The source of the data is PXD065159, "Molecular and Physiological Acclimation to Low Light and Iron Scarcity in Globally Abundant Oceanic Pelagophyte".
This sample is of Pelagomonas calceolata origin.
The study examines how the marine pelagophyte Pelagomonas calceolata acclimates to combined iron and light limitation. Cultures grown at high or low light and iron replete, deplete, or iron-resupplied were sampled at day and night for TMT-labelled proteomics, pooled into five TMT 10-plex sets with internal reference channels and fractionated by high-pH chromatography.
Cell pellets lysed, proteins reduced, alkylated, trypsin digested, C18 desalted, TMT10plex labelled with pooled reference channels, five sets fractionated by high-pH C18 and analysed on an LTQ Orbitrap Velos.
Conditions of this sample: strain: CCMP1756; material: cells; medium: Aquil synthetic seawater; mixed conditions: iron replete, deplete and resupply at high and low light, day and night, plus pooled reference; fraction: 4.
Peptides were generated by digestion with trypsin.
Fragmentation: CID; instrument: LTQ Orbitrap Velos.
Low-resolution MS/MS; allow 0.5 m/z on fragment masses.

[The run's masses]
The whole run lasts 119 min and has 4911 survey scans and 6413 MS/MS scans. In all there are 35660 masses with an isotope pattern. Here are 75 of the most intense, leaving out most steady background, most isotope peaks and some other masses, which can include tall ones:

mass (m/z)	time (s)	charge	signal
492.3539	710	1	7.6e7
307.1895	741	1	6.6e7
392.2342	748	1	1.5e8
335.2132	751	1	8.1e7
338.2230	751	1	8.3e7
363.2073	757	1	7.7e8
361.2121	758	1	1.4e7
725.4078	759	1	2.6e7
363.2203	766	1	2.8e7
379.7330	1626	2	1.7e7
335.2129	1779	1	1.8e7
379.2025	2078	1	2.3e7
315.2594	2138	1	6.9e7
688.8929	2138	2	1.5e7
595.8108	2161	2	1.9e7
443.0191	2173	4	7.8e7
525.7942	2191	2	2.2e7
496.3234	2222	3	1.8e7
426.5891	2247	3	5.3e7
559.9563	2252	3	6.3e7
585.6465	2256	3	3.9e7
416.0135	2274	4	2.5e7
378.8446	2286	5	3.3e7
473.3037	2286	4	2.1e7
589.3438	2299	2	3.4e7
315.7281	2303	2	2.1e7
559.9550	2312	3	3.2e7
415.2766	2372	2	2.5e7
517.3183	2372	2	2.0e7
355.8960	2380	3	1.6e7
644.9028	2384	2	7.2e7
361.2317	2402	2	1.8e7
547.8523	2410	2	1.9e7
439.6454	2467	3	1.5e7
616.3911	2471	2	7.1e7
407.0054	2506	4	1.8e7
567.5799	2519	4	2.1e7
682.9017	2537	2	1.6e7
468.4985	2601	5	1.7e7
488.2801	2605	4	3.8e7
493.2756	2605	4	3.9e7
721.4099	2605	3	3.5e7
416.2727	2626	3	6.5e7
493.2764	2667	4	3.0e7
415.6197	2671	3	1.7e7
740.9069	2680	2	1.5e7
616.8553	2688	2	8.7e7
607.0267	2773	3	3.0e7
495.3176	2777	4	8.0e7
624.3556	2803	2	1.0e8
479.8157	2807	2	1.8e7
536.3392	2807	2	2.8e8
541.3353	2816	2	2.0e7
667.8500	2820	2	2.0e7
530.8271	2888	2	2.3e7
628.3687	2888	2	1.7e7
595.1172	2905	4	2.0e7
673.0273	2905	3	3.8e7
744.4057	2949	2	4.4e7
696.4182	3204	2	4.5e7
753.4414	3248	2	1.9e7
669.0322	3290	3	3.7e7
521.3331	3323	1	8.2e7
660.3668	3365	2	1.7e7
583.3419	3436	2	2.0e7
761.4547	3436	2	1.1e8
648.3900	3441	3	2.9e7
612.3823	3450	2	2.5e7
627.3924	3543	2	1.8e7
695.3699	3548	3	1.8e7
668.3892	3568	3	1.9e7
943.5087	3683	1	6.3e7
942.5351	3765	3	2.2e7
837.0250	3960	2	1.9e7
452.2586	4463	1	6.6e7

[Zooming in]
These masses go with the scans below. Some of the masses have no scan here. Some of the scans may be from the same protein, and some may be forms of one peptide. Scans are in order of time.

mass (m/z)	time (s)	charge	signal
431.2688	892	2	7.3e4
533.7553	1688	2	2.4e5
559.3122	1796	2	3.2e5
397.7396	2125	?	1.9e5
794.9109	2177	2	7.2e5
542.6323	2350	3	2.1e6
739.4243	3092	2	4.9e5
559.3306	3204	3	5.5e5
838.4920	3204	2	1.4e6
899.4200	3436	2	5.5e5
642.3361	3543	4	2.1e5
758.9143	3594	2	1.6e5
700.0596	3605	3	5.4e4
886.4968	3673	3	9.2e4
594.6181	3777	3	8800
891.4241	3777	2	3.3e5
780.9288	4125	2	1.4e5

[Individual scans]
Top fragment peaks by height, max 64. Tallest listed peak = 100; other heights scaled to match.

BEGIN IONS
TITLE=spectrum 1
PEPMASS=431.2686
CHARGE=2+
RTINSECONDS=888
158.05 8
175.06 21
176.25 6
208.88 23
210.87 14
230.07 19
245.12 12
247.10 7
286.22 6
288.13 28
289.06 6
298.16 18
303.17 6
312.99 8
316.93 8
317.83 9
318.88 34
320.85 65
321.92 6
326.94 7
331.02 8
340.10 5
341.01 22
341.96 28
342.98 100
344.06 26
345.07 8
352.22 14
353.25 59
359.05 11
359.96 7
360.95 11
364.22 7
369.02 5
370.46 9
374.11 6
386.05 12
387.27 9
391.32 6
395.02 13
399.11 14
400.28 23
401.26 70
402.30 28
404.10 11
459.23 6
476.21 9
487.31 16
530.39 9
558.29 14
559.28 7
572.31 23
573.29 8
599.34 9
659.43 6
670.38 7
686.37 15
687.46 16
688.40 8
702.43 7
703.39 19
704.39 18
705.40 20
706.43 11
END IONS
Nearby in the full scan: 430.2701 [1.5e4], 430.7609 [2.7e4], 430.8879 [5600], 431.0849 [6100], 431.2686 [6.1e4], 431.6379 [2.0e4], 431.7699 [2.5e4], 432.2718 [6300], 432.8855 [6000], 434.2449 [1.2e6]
Best hit: not identified

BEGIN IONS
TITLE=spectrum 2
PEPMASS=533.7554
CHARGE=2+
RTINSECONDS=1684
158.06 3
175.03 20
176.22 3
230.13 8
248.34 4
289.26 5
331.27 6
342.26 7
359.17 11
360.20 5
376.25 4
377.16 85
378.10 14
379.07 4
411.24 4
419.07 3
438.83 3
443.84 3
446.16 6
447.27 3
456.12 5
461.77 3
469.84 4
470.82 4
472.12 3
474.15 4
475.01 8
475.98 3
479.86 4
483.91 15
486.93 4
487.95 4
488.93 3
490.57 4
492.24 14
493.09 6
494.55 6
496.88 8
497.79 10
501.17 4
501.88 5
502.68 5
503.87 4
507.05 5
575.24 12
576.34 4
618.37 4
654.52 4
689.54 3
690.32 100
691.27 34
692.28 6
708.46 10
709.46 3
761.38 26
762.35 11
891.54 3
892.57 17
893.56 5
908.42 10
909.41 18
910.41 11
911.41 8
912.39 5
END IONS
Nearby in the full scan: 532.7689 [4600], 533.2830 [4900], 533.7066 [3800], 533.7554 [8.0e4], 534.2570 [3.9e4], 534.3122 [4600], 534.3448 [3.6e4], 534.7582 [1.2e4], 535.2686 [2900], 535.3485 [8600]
Best hit: (+229.16)-ESEDAMR (prob. 99%)
Peak annotations: y1-NH3 at 158.06, y1 at 175.03, a1 at 331.27, b1 at 359.17, y3 at 377.16, y3 iso1 at 378.10, b2 at 446.16, y4-H2O at 474.15, y4 at 492.24, y4 iso1 at 493.09, b3 at 575.24, b3 iso1 at 576.34, b4 at 690.32, b4 iso1 at 691.27, y6 at 708.46, y6 iso1 at 709.46, b5 at 761.38, b5 iso1 at 762.35

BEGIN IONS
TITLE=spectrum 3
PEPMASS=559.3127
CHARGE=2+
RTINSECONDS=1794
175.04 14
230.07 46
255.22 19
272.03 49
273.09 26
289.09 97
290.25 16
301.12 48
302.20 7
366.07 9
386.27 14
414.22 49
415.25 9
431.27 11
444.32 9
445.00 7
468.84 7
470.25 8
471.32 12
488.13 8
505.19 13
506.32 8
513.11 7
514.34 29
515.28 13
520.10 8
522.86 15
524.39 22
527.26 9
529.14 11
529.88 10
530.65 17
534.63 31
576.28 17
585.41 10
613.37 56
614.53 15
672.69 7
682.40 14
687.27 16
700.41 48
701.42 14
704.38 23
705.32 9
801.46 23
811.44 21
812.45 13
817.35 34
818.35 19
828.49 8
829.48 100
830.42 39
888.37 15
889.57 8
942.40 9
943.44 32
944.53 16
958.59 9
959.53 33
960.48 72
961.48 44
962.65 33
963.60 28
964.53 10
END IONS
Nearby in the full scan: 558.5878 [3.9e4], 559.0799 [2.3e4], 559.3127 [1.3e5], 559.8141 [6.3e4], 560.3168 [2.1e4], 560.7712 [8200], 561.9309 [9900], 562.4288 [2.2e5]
Best hit: (+229.16)-ALQASENR (prob. 95%)
Peak annotations: y1 at 175.04, y2-NH3 at 272.03, y2 at 289.09, b1 at 301.12, a2 at 386.27, b2 at 414.22, b2 iso1 at 415.25, y4-NH3 at 488.13, y4 at 505.19, a3 at 514.34, y5 at 576.28, b4 at 613.37, b4 iso1 at 614.53, b5-H2O at 682.40, y6-NH3 at 687.27, b5 at 700.41, b5 iso1 at 701.42, y6 at 704.38, y6 iso1 at 705.32, a6 at 801.46, b6-H2O at 811.44, b6-H2O iso1 at 812.45, y7 at 817.35, y7 iso1 at 818.35, b6 at 829.48, b6 iso1 at 830.42, b7 at 943.44, b7 iso1 at 944.53

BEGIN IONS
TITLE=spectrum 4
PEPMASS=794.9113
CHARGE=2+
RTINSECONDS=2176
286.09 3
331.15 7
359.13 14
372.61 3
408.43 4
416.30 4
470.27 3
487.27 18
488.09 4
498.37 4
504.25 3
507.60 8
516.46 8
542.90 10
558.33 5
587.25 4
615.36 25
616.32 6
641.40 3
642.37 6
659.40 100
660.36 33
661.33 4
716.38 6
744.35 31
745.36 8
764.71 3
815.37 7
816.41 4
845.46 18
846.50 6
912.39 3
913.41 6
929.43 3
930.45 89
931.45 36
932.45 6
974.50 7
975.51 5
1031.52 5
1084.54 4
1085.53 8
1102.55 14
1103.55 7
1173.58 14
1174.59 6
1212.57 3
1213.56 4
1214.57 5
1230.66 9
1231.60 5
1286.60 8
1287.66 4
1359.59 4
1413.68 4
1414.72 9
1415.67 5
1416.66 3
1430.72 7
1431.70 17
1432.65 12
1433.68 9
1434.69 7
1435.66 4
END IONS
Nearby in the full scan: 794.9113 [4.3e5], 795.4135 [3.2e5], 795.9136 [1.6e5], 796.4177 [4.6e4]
Best hit: (+229.16)-EQQEADTAALQR (prob. 99%)
Peak annotations: y2-NH3 at 286.09, a1 at 331.15, b1 at 359.13, y3 at 416.30, y4 or b2 at 487.27, y10-H2O^2 at 542.90, y5 at 558.33, a3 at 587.25, b3 at 615.36, b3 iso1 at 616.32, y6-H2O at 641.40, y6-NH3 at 642.37, y6 at 659.40, y6 iso1 at 660.36, a4 at 716.38, b4 at 744.35, b4 iso1 at 745.36, b5 at 815.37, b5 iso1 at 816.41, y8 at 845.46, y8 iso1 at 846.50, b6-H2O at 912.39, b6-NH3 at 913.41, b6 at 930.45, b6 iso1 at 931.45, y9 at 974.50, y9 iso1 at 975.51, b7 at 1031.52, y10 or b8 at 1102.55, b9 at 1173.58, b9 iso1 at 1174.59, y11-H2O at 1212.57, y11-NH3 at 1213.56, y11 at 1230.66, y11 iso1 at 1231.60, b10 at 1286.60, b10 iso1 at 1287.66, b11 at 1414.72, b11 iso1 at 1415.67

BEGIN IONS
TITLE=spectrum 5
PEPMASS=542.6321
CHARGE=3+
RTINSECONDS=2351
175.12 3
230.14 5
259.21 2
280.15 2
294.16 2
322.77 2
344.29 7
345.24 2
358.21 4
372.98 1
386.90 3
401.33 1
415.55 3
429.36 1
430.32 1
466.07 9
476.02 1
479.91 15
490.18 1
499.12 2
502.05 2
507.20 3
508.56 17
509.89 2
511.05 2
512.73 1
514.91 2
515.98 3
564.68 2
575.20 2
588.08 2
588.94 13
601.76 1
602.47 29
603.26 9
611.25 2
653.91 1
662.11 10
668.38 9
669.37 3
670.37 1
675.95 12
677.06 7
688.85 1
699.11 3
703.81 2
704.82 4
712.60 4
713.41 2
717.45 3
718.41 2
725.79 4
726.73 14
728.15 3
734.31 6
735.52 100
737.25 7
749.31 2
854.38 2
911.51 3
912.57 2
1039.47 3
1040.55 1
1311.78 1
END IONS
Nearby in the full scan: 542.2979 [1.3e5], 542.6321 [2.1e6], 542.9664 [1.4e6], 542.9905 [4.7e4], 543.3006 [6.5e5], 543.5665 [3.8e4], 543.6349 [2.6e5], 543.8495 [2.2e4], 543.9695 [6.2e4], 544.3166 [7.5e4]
Best hit: (+229.16)-K(+229.16)GAGGEGGMFTR (prob. 99%)
Peak annotations: y1 at 175.12, b3^2 at 358.21, b4^2 at 386.90, b5^2 at 415.55, b6^2 at 479.91, b7^2 at 508.56, b9^2 at 602.47, y5 at 611.25, y6 at 668.38, y6 iso1 at 669.37, b10^2 at 675.95, b11-H2O^2 at 717.45, b11^2 at 726.73, y8 at 854.38, y9 at 911.51, y9 iso1 at 912.57, y11 at 1039.47, y11 iso1 at 1040.55

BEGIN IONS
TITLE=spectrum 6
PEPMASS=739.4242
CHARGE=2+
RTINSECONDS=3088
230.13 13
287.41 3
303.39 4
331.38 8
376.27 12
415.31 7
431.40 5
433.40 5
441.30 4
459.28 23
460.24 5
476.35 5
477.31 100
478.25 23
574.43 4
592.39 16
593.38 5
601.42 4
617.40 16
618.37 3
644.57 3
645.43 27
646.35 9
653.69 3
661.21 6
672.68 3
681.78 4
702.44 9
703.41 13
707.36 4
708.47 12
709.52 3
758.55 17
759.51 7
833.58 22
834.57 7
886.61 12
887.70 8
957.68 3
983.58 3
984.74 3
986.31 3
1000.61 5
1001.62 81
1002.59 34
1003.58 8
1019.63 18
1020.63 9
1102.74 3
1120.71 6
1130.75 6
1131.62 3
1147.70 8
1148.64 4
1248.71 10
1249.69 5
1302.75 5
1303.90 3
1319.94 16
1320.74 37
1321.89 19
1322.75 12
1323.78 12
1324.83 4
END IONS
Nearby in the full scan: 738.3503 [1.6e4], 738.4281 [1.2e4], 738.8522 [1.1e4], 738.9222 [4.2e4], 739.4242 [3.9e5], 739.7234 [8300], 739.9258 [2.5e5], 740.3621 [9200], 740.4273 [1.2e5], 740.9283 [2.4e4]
Best hit: (+229.16)-TQWLQDTK(+229.16) (prob. 99%)
Peak annotations: a1 at 303.39, b1 at 331.38, y1 at 376.27, a2 at 431.40, b2-H2O at 441.30, b2 at 459.28, b2 iso1 at 460.24, y2 at 477.31, y2 iso1 at 478.25, y3 at 592.39, y3 iso1 at 593.38, a3 at 617.40, b3 at 645.43, b3 iso1 at 646.35, y4-H2O at 702.44, y4-NH3 at 703.41, b4 at 758.55, b4 iso1 at 759.51, y5 at 833.58, y5 iso1 at 834.57, b5 at 886.61, b5 iso1 at 887.70, b6-H2O at 983.58, b6 at 1001.62, b6 iso1 at 1002.59, y6 at 1019.63, y6 iso1 at 1020.63, b7 at 1102.74, y7-NH3 at 1130.75, y7-NH3 iso1 at 1131.62, y7 at 1147.70, y7 iso1 at 1148.64

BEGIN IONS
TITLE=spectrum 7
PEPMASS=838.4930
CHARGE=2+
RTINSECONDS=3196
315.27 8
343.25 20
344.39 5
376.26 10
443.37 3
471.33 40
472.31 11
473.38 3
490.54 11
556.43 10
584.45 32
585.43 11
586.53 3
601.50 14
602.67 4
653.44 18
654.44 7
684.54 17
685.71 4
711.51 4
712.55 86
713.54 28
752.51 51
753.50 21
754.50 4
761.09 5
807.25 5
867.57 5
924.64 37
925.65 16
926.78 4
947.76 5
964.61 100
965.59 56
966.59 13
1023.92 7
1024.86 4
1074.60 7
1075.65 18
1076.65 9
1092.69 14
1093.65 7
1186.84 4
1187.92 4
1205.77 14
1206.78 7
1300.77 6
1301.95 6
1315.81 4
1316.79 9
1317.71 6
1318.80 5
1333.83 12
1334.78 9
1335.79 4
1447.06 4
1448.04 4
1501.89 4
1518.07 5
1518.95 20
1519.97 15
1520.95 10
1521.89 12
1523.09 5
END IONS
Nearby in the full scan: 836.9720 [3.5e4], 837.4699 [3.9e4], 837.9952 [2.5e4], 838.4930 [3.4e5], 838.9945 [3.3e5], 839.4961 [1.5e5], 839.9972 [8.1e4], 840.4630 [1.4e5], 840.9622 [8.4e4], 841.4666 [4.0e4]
Best hit: (+229.16)-IQLQPDVYNK(+229.16) (prob. 99%)
Peak annotations: a1 at 315.27, b1 at 343.25, y1 at 376.26, a2 at 443.37, b2 at 471.33, b2 iso1 at 472.31, y2 at 490.54, a3 at 556.43, b3 at 584.45, b3 iso1 at 585.43, y3 at 653.44, y3 iso1 at 654.44, a4 at 684.54, b4 at 712.55, b4 iso1 at 713.54, y4 at 752.51, y4 iso1 at 753.50, y5 at 867.57, b6 at 924.64, b6 iso1 at 925.65, y6 at 964.61, y6 iso1 at 965.59, y7-H2O at 1074.60, y7-NH3 at 1075.65, y7-NH3 iso1 at 1076.65, y7 at 1092.69, y7 iso1 at 1093.65, b8 at 1186.84, b8 iso1 at 1187.92, y8 at 1205.77, y8 iso1 at 1206.78, b9 at 1300.77, y9-H2O at 1315.81, y9-NH3 at 1316.79, y9-NH3 iso1 at 1317.71, y9 at 1333.83, y9 iso1 at 1334.78

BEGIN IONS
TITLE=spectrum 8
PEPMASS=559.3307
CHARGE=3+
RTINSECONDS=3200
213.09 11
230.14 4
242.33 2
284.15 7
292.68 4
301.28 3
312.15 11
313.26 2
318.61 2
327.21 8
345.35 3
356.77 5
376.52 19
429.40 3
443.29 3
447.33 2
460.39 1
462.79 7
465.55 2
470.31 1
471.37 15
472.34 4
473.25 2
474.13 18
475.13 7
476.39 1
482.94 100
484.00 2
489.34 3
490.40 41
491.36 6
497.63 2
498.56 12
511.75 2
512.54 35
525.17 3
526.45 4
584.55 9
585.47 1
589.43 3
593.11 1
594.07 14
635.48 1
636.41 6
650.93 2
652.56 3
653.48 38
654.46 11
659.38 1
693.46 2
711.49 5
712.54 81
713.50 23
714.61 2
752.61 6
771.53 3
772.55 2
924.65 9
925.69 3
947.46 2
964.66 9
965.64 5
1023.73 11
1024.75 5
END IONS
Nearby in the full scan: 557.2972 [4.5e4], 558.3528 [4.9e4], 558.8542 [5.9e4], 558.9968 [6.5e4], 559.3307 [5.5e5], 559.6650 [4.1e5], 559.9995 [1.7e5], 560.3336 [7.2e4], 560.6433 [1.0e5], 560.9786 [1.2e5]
Same neutral mass as scan 7, at another charge and at about the same time. The peaks in common include that scan's b3, b4, b6, y1, y2, y3, y4 and y6.
Best hit: (+229.16)-IQLQPDVYNK(+229.16) (prob. 99%)
Peak annotations: y3^2 at 327.21, y1 at 376.52, b6^2 at 462.79, b2 at 471.37, b2 iso1 at 472.34, y6^2 at 482.94, y2 at 490.40, y2 iso1 at 491.36, b7^2 at 512.54, b3 at 584.55, b3 iso1 at 585.47, b8^2 at 594.07, y3 at 653.48, y3 iso1 at 654.46, b4 at 712.54, b4 iso1 at 713.50, y4 at 752.61, b6 at 924.65, b6 iso1 at 925.69, y6 at 964.66, y6 iso1 at 965.64, b7 at 1023.73, b7 iso1 at 1024.75

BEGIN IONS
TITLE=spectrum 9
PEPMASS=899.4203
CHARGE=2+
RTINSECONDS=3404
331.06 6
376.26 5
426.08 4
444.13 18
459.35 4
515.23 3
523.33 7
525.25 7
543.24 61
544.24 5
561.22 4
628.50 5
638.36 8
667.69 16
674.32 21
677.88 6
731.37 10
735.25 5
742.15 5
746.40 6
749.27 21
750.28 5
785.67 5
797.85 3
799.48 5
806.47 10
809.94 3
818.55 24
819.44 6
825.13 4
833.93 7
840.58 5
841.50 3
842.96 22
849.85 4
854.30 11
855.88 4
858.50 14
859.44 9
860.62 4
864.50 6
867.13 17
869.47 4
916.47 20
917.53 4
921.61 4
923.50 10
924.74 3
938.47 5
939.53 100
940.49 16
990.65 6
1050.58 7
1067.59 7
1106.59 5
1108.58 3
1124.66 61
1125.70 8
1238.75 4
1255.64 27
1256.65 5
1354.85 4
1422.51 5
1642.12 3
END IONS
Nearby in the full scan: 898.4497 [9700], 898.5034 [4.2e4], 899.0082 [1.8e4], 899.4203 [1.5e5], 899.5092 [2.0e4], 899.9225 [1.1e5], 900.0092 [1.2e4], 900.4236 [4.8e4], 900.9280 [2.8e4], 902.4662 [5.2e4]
Best hit: (+42.01)-ASDQVMGQGPFDM(+15.99)K(+229.16) (prob. 99%)
Peak annotations: y1 at 376.26, b4 at 444.13, a5 at 515.23, y2 at 523.33, b5-H2O at 525.25, b5 at 543.24, b5 iso1 at 544.24, y9^2 at 628.50, y3 at 638.36, b6 at 674.32, y10^2 at 677.88, b7 at 731.37, y11^2 at 742.15, y12^2 at 799.48, y13^2 at 842.96, b8 at 859.44, b8 iso1 at 860.62, y5-H2O at 864.50, b9 at 916.47, b9 iso1 at 917.53, y6-H2O at 921.61, y6 at 939.53, y6 iso1 at 940.49, y7-NH3 at 1050.58, y7 at 1067.59, y8-H2O at 1106.59, y8 at 1124.66, y8 iso1 at 1125.70, y9 at 1255.64, y9 iso1 at 1256.65, y10 at 1354.85, b13 at 1422.51

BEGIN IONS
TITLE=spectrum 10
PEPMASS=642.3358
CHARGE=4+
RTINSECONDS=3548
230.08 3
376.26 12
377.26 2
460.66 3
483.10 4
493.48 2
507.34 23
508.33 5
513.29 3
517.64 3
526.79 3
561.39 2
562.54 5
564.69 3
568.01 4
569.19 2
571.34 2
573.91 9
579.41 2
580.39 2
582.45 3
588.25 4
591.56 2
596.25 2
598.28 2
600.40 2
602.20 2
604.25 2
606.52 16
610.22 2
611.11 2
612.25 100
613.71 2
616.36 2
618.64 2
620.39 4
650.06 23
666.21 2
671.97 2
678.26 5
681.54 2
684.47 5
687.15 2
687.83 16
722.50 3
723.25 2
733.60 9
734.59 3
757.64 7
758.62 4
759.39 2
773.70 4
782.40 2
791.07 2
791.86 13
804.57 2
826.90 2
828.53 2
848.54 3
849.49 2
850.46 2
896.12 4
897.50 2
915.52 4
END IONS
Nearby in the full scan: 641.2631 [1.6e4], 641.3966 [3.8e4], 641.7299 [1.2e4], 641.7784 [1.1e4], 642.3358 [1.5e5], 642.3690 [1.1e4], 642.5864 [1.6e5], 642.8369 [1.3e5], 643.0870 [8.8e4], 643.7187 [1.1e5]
Best hit: (+229.16)-DILGEASHADEVDHDLLMK(+229.16) (prob. 99%)
Peak annotations: y1 at 376.26, y1 iso1 at 377.26, y2 at 507.34, y2 iso1 at 508.33, b3 at 571.34, b14^3 at 573.91, b15^3 at 612.25, y3 at 620.39, b16^3 at 650.06, b11^2 at 684.47, y10^2 at 722.50, y4 at 733.60, y4 iso1 at 734.59, b13^2 at 791.86, b6 at 828.53, y5 at 848.54, y5 iso1 at 849.49, b7 at 915.52

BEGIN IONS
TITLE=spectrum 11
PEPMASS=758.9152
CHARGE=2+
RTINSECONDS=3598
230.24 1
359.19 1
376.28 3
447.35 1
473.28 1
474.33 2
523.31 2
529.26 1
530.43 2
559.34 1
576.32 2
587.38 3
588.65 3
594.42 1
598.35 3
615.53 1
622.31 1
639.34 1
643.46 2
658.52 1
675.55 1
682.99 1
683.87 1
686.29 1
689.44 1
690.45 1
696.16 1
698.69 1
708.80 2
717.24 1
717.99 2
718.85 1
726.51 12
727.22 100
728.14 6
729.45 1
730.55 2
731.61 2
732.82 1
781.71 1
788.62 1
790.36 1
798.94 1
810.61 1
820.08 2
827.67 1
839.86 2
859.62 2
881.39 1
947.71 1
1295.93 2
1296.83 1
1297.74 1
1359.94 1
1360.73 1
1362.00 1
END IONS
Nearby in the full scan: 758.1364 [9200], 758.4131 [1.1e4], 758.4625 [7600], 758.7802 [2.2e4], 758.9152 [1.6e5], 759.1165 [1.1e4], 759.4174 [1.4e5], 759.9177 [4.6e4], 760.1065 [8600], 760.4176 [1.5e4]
Best hit: (+229.16)-EGGGLM(+15.99)GFFK(+229.16) (prob. 60%)
Peak annotations: y1 at 376.28, y4 at 727.22, y4 iso1 at 728.14

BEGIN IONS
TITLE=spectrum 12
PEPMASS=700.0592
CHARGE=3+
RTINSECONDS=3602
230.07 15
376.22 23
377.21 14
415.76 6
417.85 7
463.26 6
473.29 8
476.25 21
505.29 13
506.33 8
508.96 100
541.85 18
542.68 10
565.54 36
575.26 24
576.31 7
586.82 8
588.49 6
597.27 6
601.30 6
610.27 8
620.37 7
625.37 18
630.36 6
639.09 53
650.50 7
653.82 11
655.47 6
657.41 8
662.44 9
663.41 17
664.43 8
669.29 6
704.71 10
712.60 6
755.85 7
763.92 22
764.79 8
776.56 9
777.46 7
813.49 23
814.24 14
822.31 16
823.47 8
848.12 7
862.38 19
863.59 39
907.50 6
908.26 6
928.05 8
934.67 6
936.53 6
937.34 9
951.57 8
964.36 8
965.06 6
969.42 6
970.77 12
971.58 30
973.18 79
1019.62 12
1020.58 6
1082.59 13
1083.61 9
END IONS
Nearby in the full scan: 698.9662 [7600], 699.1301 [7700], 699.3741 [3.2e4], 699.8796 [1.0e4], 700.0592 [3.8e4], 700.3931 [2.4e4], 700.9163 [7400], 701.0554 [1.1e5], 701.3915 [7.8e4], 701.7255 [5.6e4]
Best hit: (+229.16)-NK(+229.16)EADLFMWEK(+229.16) (prob. 80%)
Peak annotations: y1 at 376.22, b3^2 at 415.76, y5-H2O^2 at 476.25, y2 at 505.29, b5^2 at 508.96, y6^2 at 541.85, b6^2 at 565.54, b7^2 at 639.09, b8^2 at 704.71, b3-NH3 at 813.49, y4 at 822.31, y4 iso1 at 823.47, b10^2 at 862.38, y5 at 969.42, y6 at 1082.59, y6 iso1 at 1083.61

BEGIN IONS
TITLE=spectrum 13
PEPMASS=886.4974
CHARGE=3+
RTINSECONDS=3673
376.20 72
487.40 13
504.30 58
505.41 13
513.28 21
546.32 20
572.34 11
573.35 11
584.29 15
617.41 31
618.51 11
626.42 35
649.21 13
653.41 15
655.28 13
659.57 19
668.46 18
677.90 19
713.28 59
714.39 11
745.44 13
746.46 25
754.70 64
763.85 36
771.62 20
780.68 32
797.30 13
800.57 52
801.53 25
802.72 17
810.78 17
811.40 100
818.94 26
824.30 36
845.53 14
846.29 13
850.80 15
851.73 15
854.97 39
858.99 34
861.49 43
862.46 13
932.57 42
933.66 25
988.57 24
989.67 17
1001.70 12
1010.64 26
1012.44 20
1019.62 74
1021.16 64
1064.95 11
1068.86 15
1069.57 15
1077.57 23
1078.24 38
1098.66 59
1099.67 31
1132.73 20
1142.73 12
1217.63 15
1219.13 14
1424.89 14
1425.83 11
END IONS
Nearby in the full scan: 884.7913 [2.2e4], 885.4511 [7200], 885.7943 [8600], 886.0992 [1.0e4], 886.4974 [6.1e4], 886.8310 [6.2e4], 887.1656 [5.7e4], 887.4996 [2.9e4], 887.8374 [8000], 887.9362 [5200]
Best hit: (+229.16)-GLILSSPSNPTGATLSADELQK(+229.16) (prob. 99%)
Peak annotations: y1 at 376.20, y2 at 504.30, y2 iso1 at 505.41, b3 at 513.28, y3 at 617.41, y3 iso1 at 618.51, b4 at 626.42, b11^2 at 649.21, b12-H2O^2 at 668.46, y4 at 746.46, b14-H2O^2 at 754.70, b14^2 at 763.85, y13^2 at 780.68, b6 at 800.57, b6 iso1 at 801.53, y5 at 861.49, y5 iso1 at 862.46, y6 at 932.57, y6 iso1 at 933.66, y7 at 1019.62, b19^2 at 1021.16, b20^2 at 1077.57, b9 at 1098.66, b9 iso1 at 1099.67, y8 or b21-H2O^2 at 1132.73, b13 at 1424.89, b13 iso1 at 1425.83

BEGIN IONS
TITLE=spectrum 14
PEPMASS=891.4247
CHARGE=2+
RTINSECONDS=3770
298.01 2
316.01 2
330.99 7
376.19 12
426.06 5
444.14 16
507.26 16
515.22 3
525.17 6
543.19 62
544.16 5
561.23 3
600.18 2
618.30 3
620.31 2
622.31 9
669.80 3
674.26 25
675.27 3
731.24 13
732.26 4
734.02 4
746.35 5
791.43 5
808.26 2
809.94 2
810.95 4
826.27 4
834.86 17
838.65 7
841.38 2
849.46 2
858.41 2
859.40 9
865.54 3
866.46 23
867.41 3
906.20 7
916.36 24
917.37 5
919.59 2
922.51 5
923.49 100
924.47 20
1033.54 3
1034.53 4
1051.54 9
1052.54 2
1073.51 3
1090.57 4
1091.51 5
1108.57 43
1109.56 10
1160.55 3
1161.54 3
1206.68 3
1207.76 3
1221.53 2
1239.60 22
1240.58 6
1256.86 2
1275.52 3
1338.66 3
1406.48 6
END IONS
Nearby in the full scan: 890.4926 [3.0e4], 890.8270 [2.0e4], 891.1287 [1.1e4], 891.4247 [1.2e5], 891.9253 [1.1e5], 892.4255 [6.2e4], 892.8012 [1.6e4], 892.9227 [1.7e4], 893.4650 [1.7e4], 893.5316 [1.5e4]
Compared with scan 9, this peptide measures about 15.99 Da lighter. Shared peaks include scan 9's b4, b5, b6, b7, b8, b9 and y1. Shifted by that mass: scan 9's b13 to 1406.48, y2 to 507.26, y3 to 622.31, y6 to 923.49, y7 to 1051.54.
Best hit: (+42.01)-ASDQVMGQGPFDMK(+229.16) (prob. 99%)
Peak annotations: b3-H2O at 298.01, b3 at 316.01, y1 at 376.19, b4-H2O at 426.06, b4 at 444.14, y2 at 507.26, a5 at 515.22, b5-H2O at 525.17, b5 at 543.19, b5 iso1 at 544.16, y9^2 at 620.31, y3 at 622.31, y10^2 at 669.80, b6 at 674.26, b6 iso1 at 675.27, b7 at 731.24, b7 iso1 at 732.26, y11^2 at 734.02, y12^2 at 791.43, y13^2 at 834.86, b8-H2O at 841.38, y5-NH3 at 849.46, b8 at 859.40, y5 at 866.46, y5 iso1 at 867.41, b9 at 916.36, b9 iso1 at 917.37, y6 at 923.49, y6 iso1 at 924.47, y7-H2O at 1033.54, y7-NH3 at 1034.53, y7 at 1051.54, y7 iso1 at 1052.54, y8-H2O at 1090.57, y8-NH3 at 1091.51, y8 at 1108.57, y8 iso1 at 1109.56, b11 at 1160.55, y9-H2O at 1221.53, y9 at 1239.60, y9 iso1 at 1240.58, b12 at 1275.52, y10 at 1338.66, b13 at 1406.48

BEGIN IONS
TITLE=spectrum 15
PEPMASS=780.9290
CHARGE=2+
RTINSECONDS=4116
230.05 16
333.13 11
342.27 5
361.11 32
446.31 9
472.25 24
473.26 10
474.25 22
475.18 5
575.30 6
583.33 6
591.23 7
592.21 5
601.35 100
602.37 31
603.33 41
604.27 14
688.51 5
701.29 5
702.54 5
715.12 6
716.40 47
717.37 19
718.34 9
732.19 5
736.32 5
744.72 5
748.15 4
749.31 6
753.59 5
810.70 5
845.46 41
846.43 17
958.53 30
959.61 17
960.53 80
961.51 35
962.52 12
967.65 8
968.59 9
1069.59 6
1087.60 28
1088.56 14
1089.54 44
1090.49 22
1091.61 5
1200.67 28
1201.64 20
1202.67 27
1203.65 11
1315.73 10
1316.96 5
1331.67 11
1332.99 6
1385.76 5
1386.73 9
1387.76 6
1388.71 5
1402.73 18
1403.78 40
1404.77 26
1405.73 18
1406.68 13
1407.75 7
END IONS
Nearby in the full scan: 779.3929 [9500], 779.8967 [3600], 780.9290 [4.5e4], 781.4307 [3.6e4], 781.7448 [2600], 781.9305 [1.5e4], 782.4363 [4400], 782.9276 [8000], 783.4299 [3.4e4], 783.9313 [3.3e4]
Best hit: (+229.16)-MIELEDEILAR (prob. 99%)
Peak annotations: a1 at 333.13, y3-NH3 at 342.27, b1 at 361.11, a2 at 446.31, y4 at 472.25, y4 iso1 at 473.26, b2 at 474.25, b2 iso1 at 475.18, a3 at 575.30, y5-H2O at 583.33, y5 at 601.35, y5 iso1 at 602.37, b3 at 603.33, b3 iso1 at 604.27, a4 at 688.51, y6 or b4 at 716.40, y7 at 845.46, y7 iso1 at 846.43, y8 at 958.53, y8 iso1 at 959.61, b6 at 960.53, b6 iso1 at 961.51, y9-H2O at 1069.59, y9 at 1087.60, y9 iso1 at 1088.56, b7 at 1089.54, b7 iso1 at 1090.49, y10 at 1200.67, y10 iso1 at 1201.64, b8 at 1202.67, b8 iso1 at 1203.65, b9 at 1315.73, b10 at 1386.73, b10 iso1 at 1387.76

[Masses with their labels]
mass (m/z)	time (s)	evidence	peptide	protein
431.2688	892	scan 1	unassigned	-
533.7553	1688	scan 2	(+229.16)-ESEDAMR	Uncharacterized protein (A0A8J2WZL2)
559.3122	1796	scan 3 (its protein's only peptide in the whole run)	(+229.16)-ALQASENR	Pre-mRNA-processing factor 19 (A0A7S4A7T4) (rests on one peptide)
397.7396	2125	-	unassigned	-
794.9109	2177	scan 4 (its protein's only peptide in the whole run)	(+229.16)-EQQEADTAALQR	Uncharacterized protein (A0A6S8TIK0) (rests on one peptide)
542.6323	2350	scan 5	(+229.16)-K(+229.16)GAGGEGGMFTR	Mitochondrial phosphate carrier protein (A0A7S4E2F7)
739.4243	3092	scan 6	(+229.16)-TQWLQDTK(+229.16)	Uncharacterized protein (A0A8J2WZL2)
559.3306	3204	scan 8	(+229.16)-IQLQPDVYNK(+229.16)	Mitochondrial phosphate carrier protein (A0A7S4E2F7)
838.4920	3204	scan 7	(+229.16)-IQLQPDVYNK(+229.16)	Mitochondrial phosphate carrier protein (A0A7S4E2F7)
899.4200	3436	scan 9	(+42.01)-ASDQVMGQGPFDM(+15.99)K(+229.16)	Mitochondrial phosphate carrier protein (A0A7S4E2F7)
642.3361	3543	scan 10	(+229.16)-DILGEASHADEVDHDLLMK(+229.16)	Uncharacterized protein (A0A8J2WZL2)
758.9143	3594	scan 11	(+229.16)-EGGGLM(+15.99)GFFK(+229.16) (uncertain)	Uncharacterized protein (A0A8J2SYJ8), if the peptide is right
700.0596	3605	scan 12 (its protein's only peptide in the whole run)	(+229.16)-NK(+229.16)EADLFMWEK(+229.16) (uncertain)	Ca3427-like PBP 2 domain-containing protein (A0A8J2X6M6), if the peptide is right (rests on one peptide)
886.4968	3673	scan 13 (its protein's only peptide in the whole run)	(+229.16)-GLILSSPSNPTGATLSADELQK(+229.16)	Aminotransferase class I/classII large domain-containing protein (A0A8J2SHS3) (rests on one peptide)
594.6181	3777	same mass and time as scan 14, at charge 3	(+42.01)-ASDQVMGQGPFDMK(+229.16)	Mitochondrial phosphate carrier protein (A0A7S4E2F7)
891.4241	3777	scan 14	(+42.01)-ASDQVMGQGPFDMK(+229.16)	Mitochondrial phosphate carrier protein (A0A7S4E2F7)
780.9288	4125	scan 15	(+229.16)-MIELEDEILAR	Uncharacterized protein (A0A8J2WZL2)

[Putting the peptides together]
- Scans 2, 6, 10 and 15: 4 peptides of Uncharacterized protein (PECAL_3P24740, A0A8J2WZL2). These scans cover residues 732-739, 766-772, 2710-2720 and 2848-2866 of its 3737 residues.
- Scans 5, 7, 8, 9 and 14: 3 peptides of Mitochondrial phosphate carrier protein (PCAL00307_LOCUS611, A0A7S4E2F7). These scans cover residues 84-97, 127-136 and 329-340 of its 397 residues.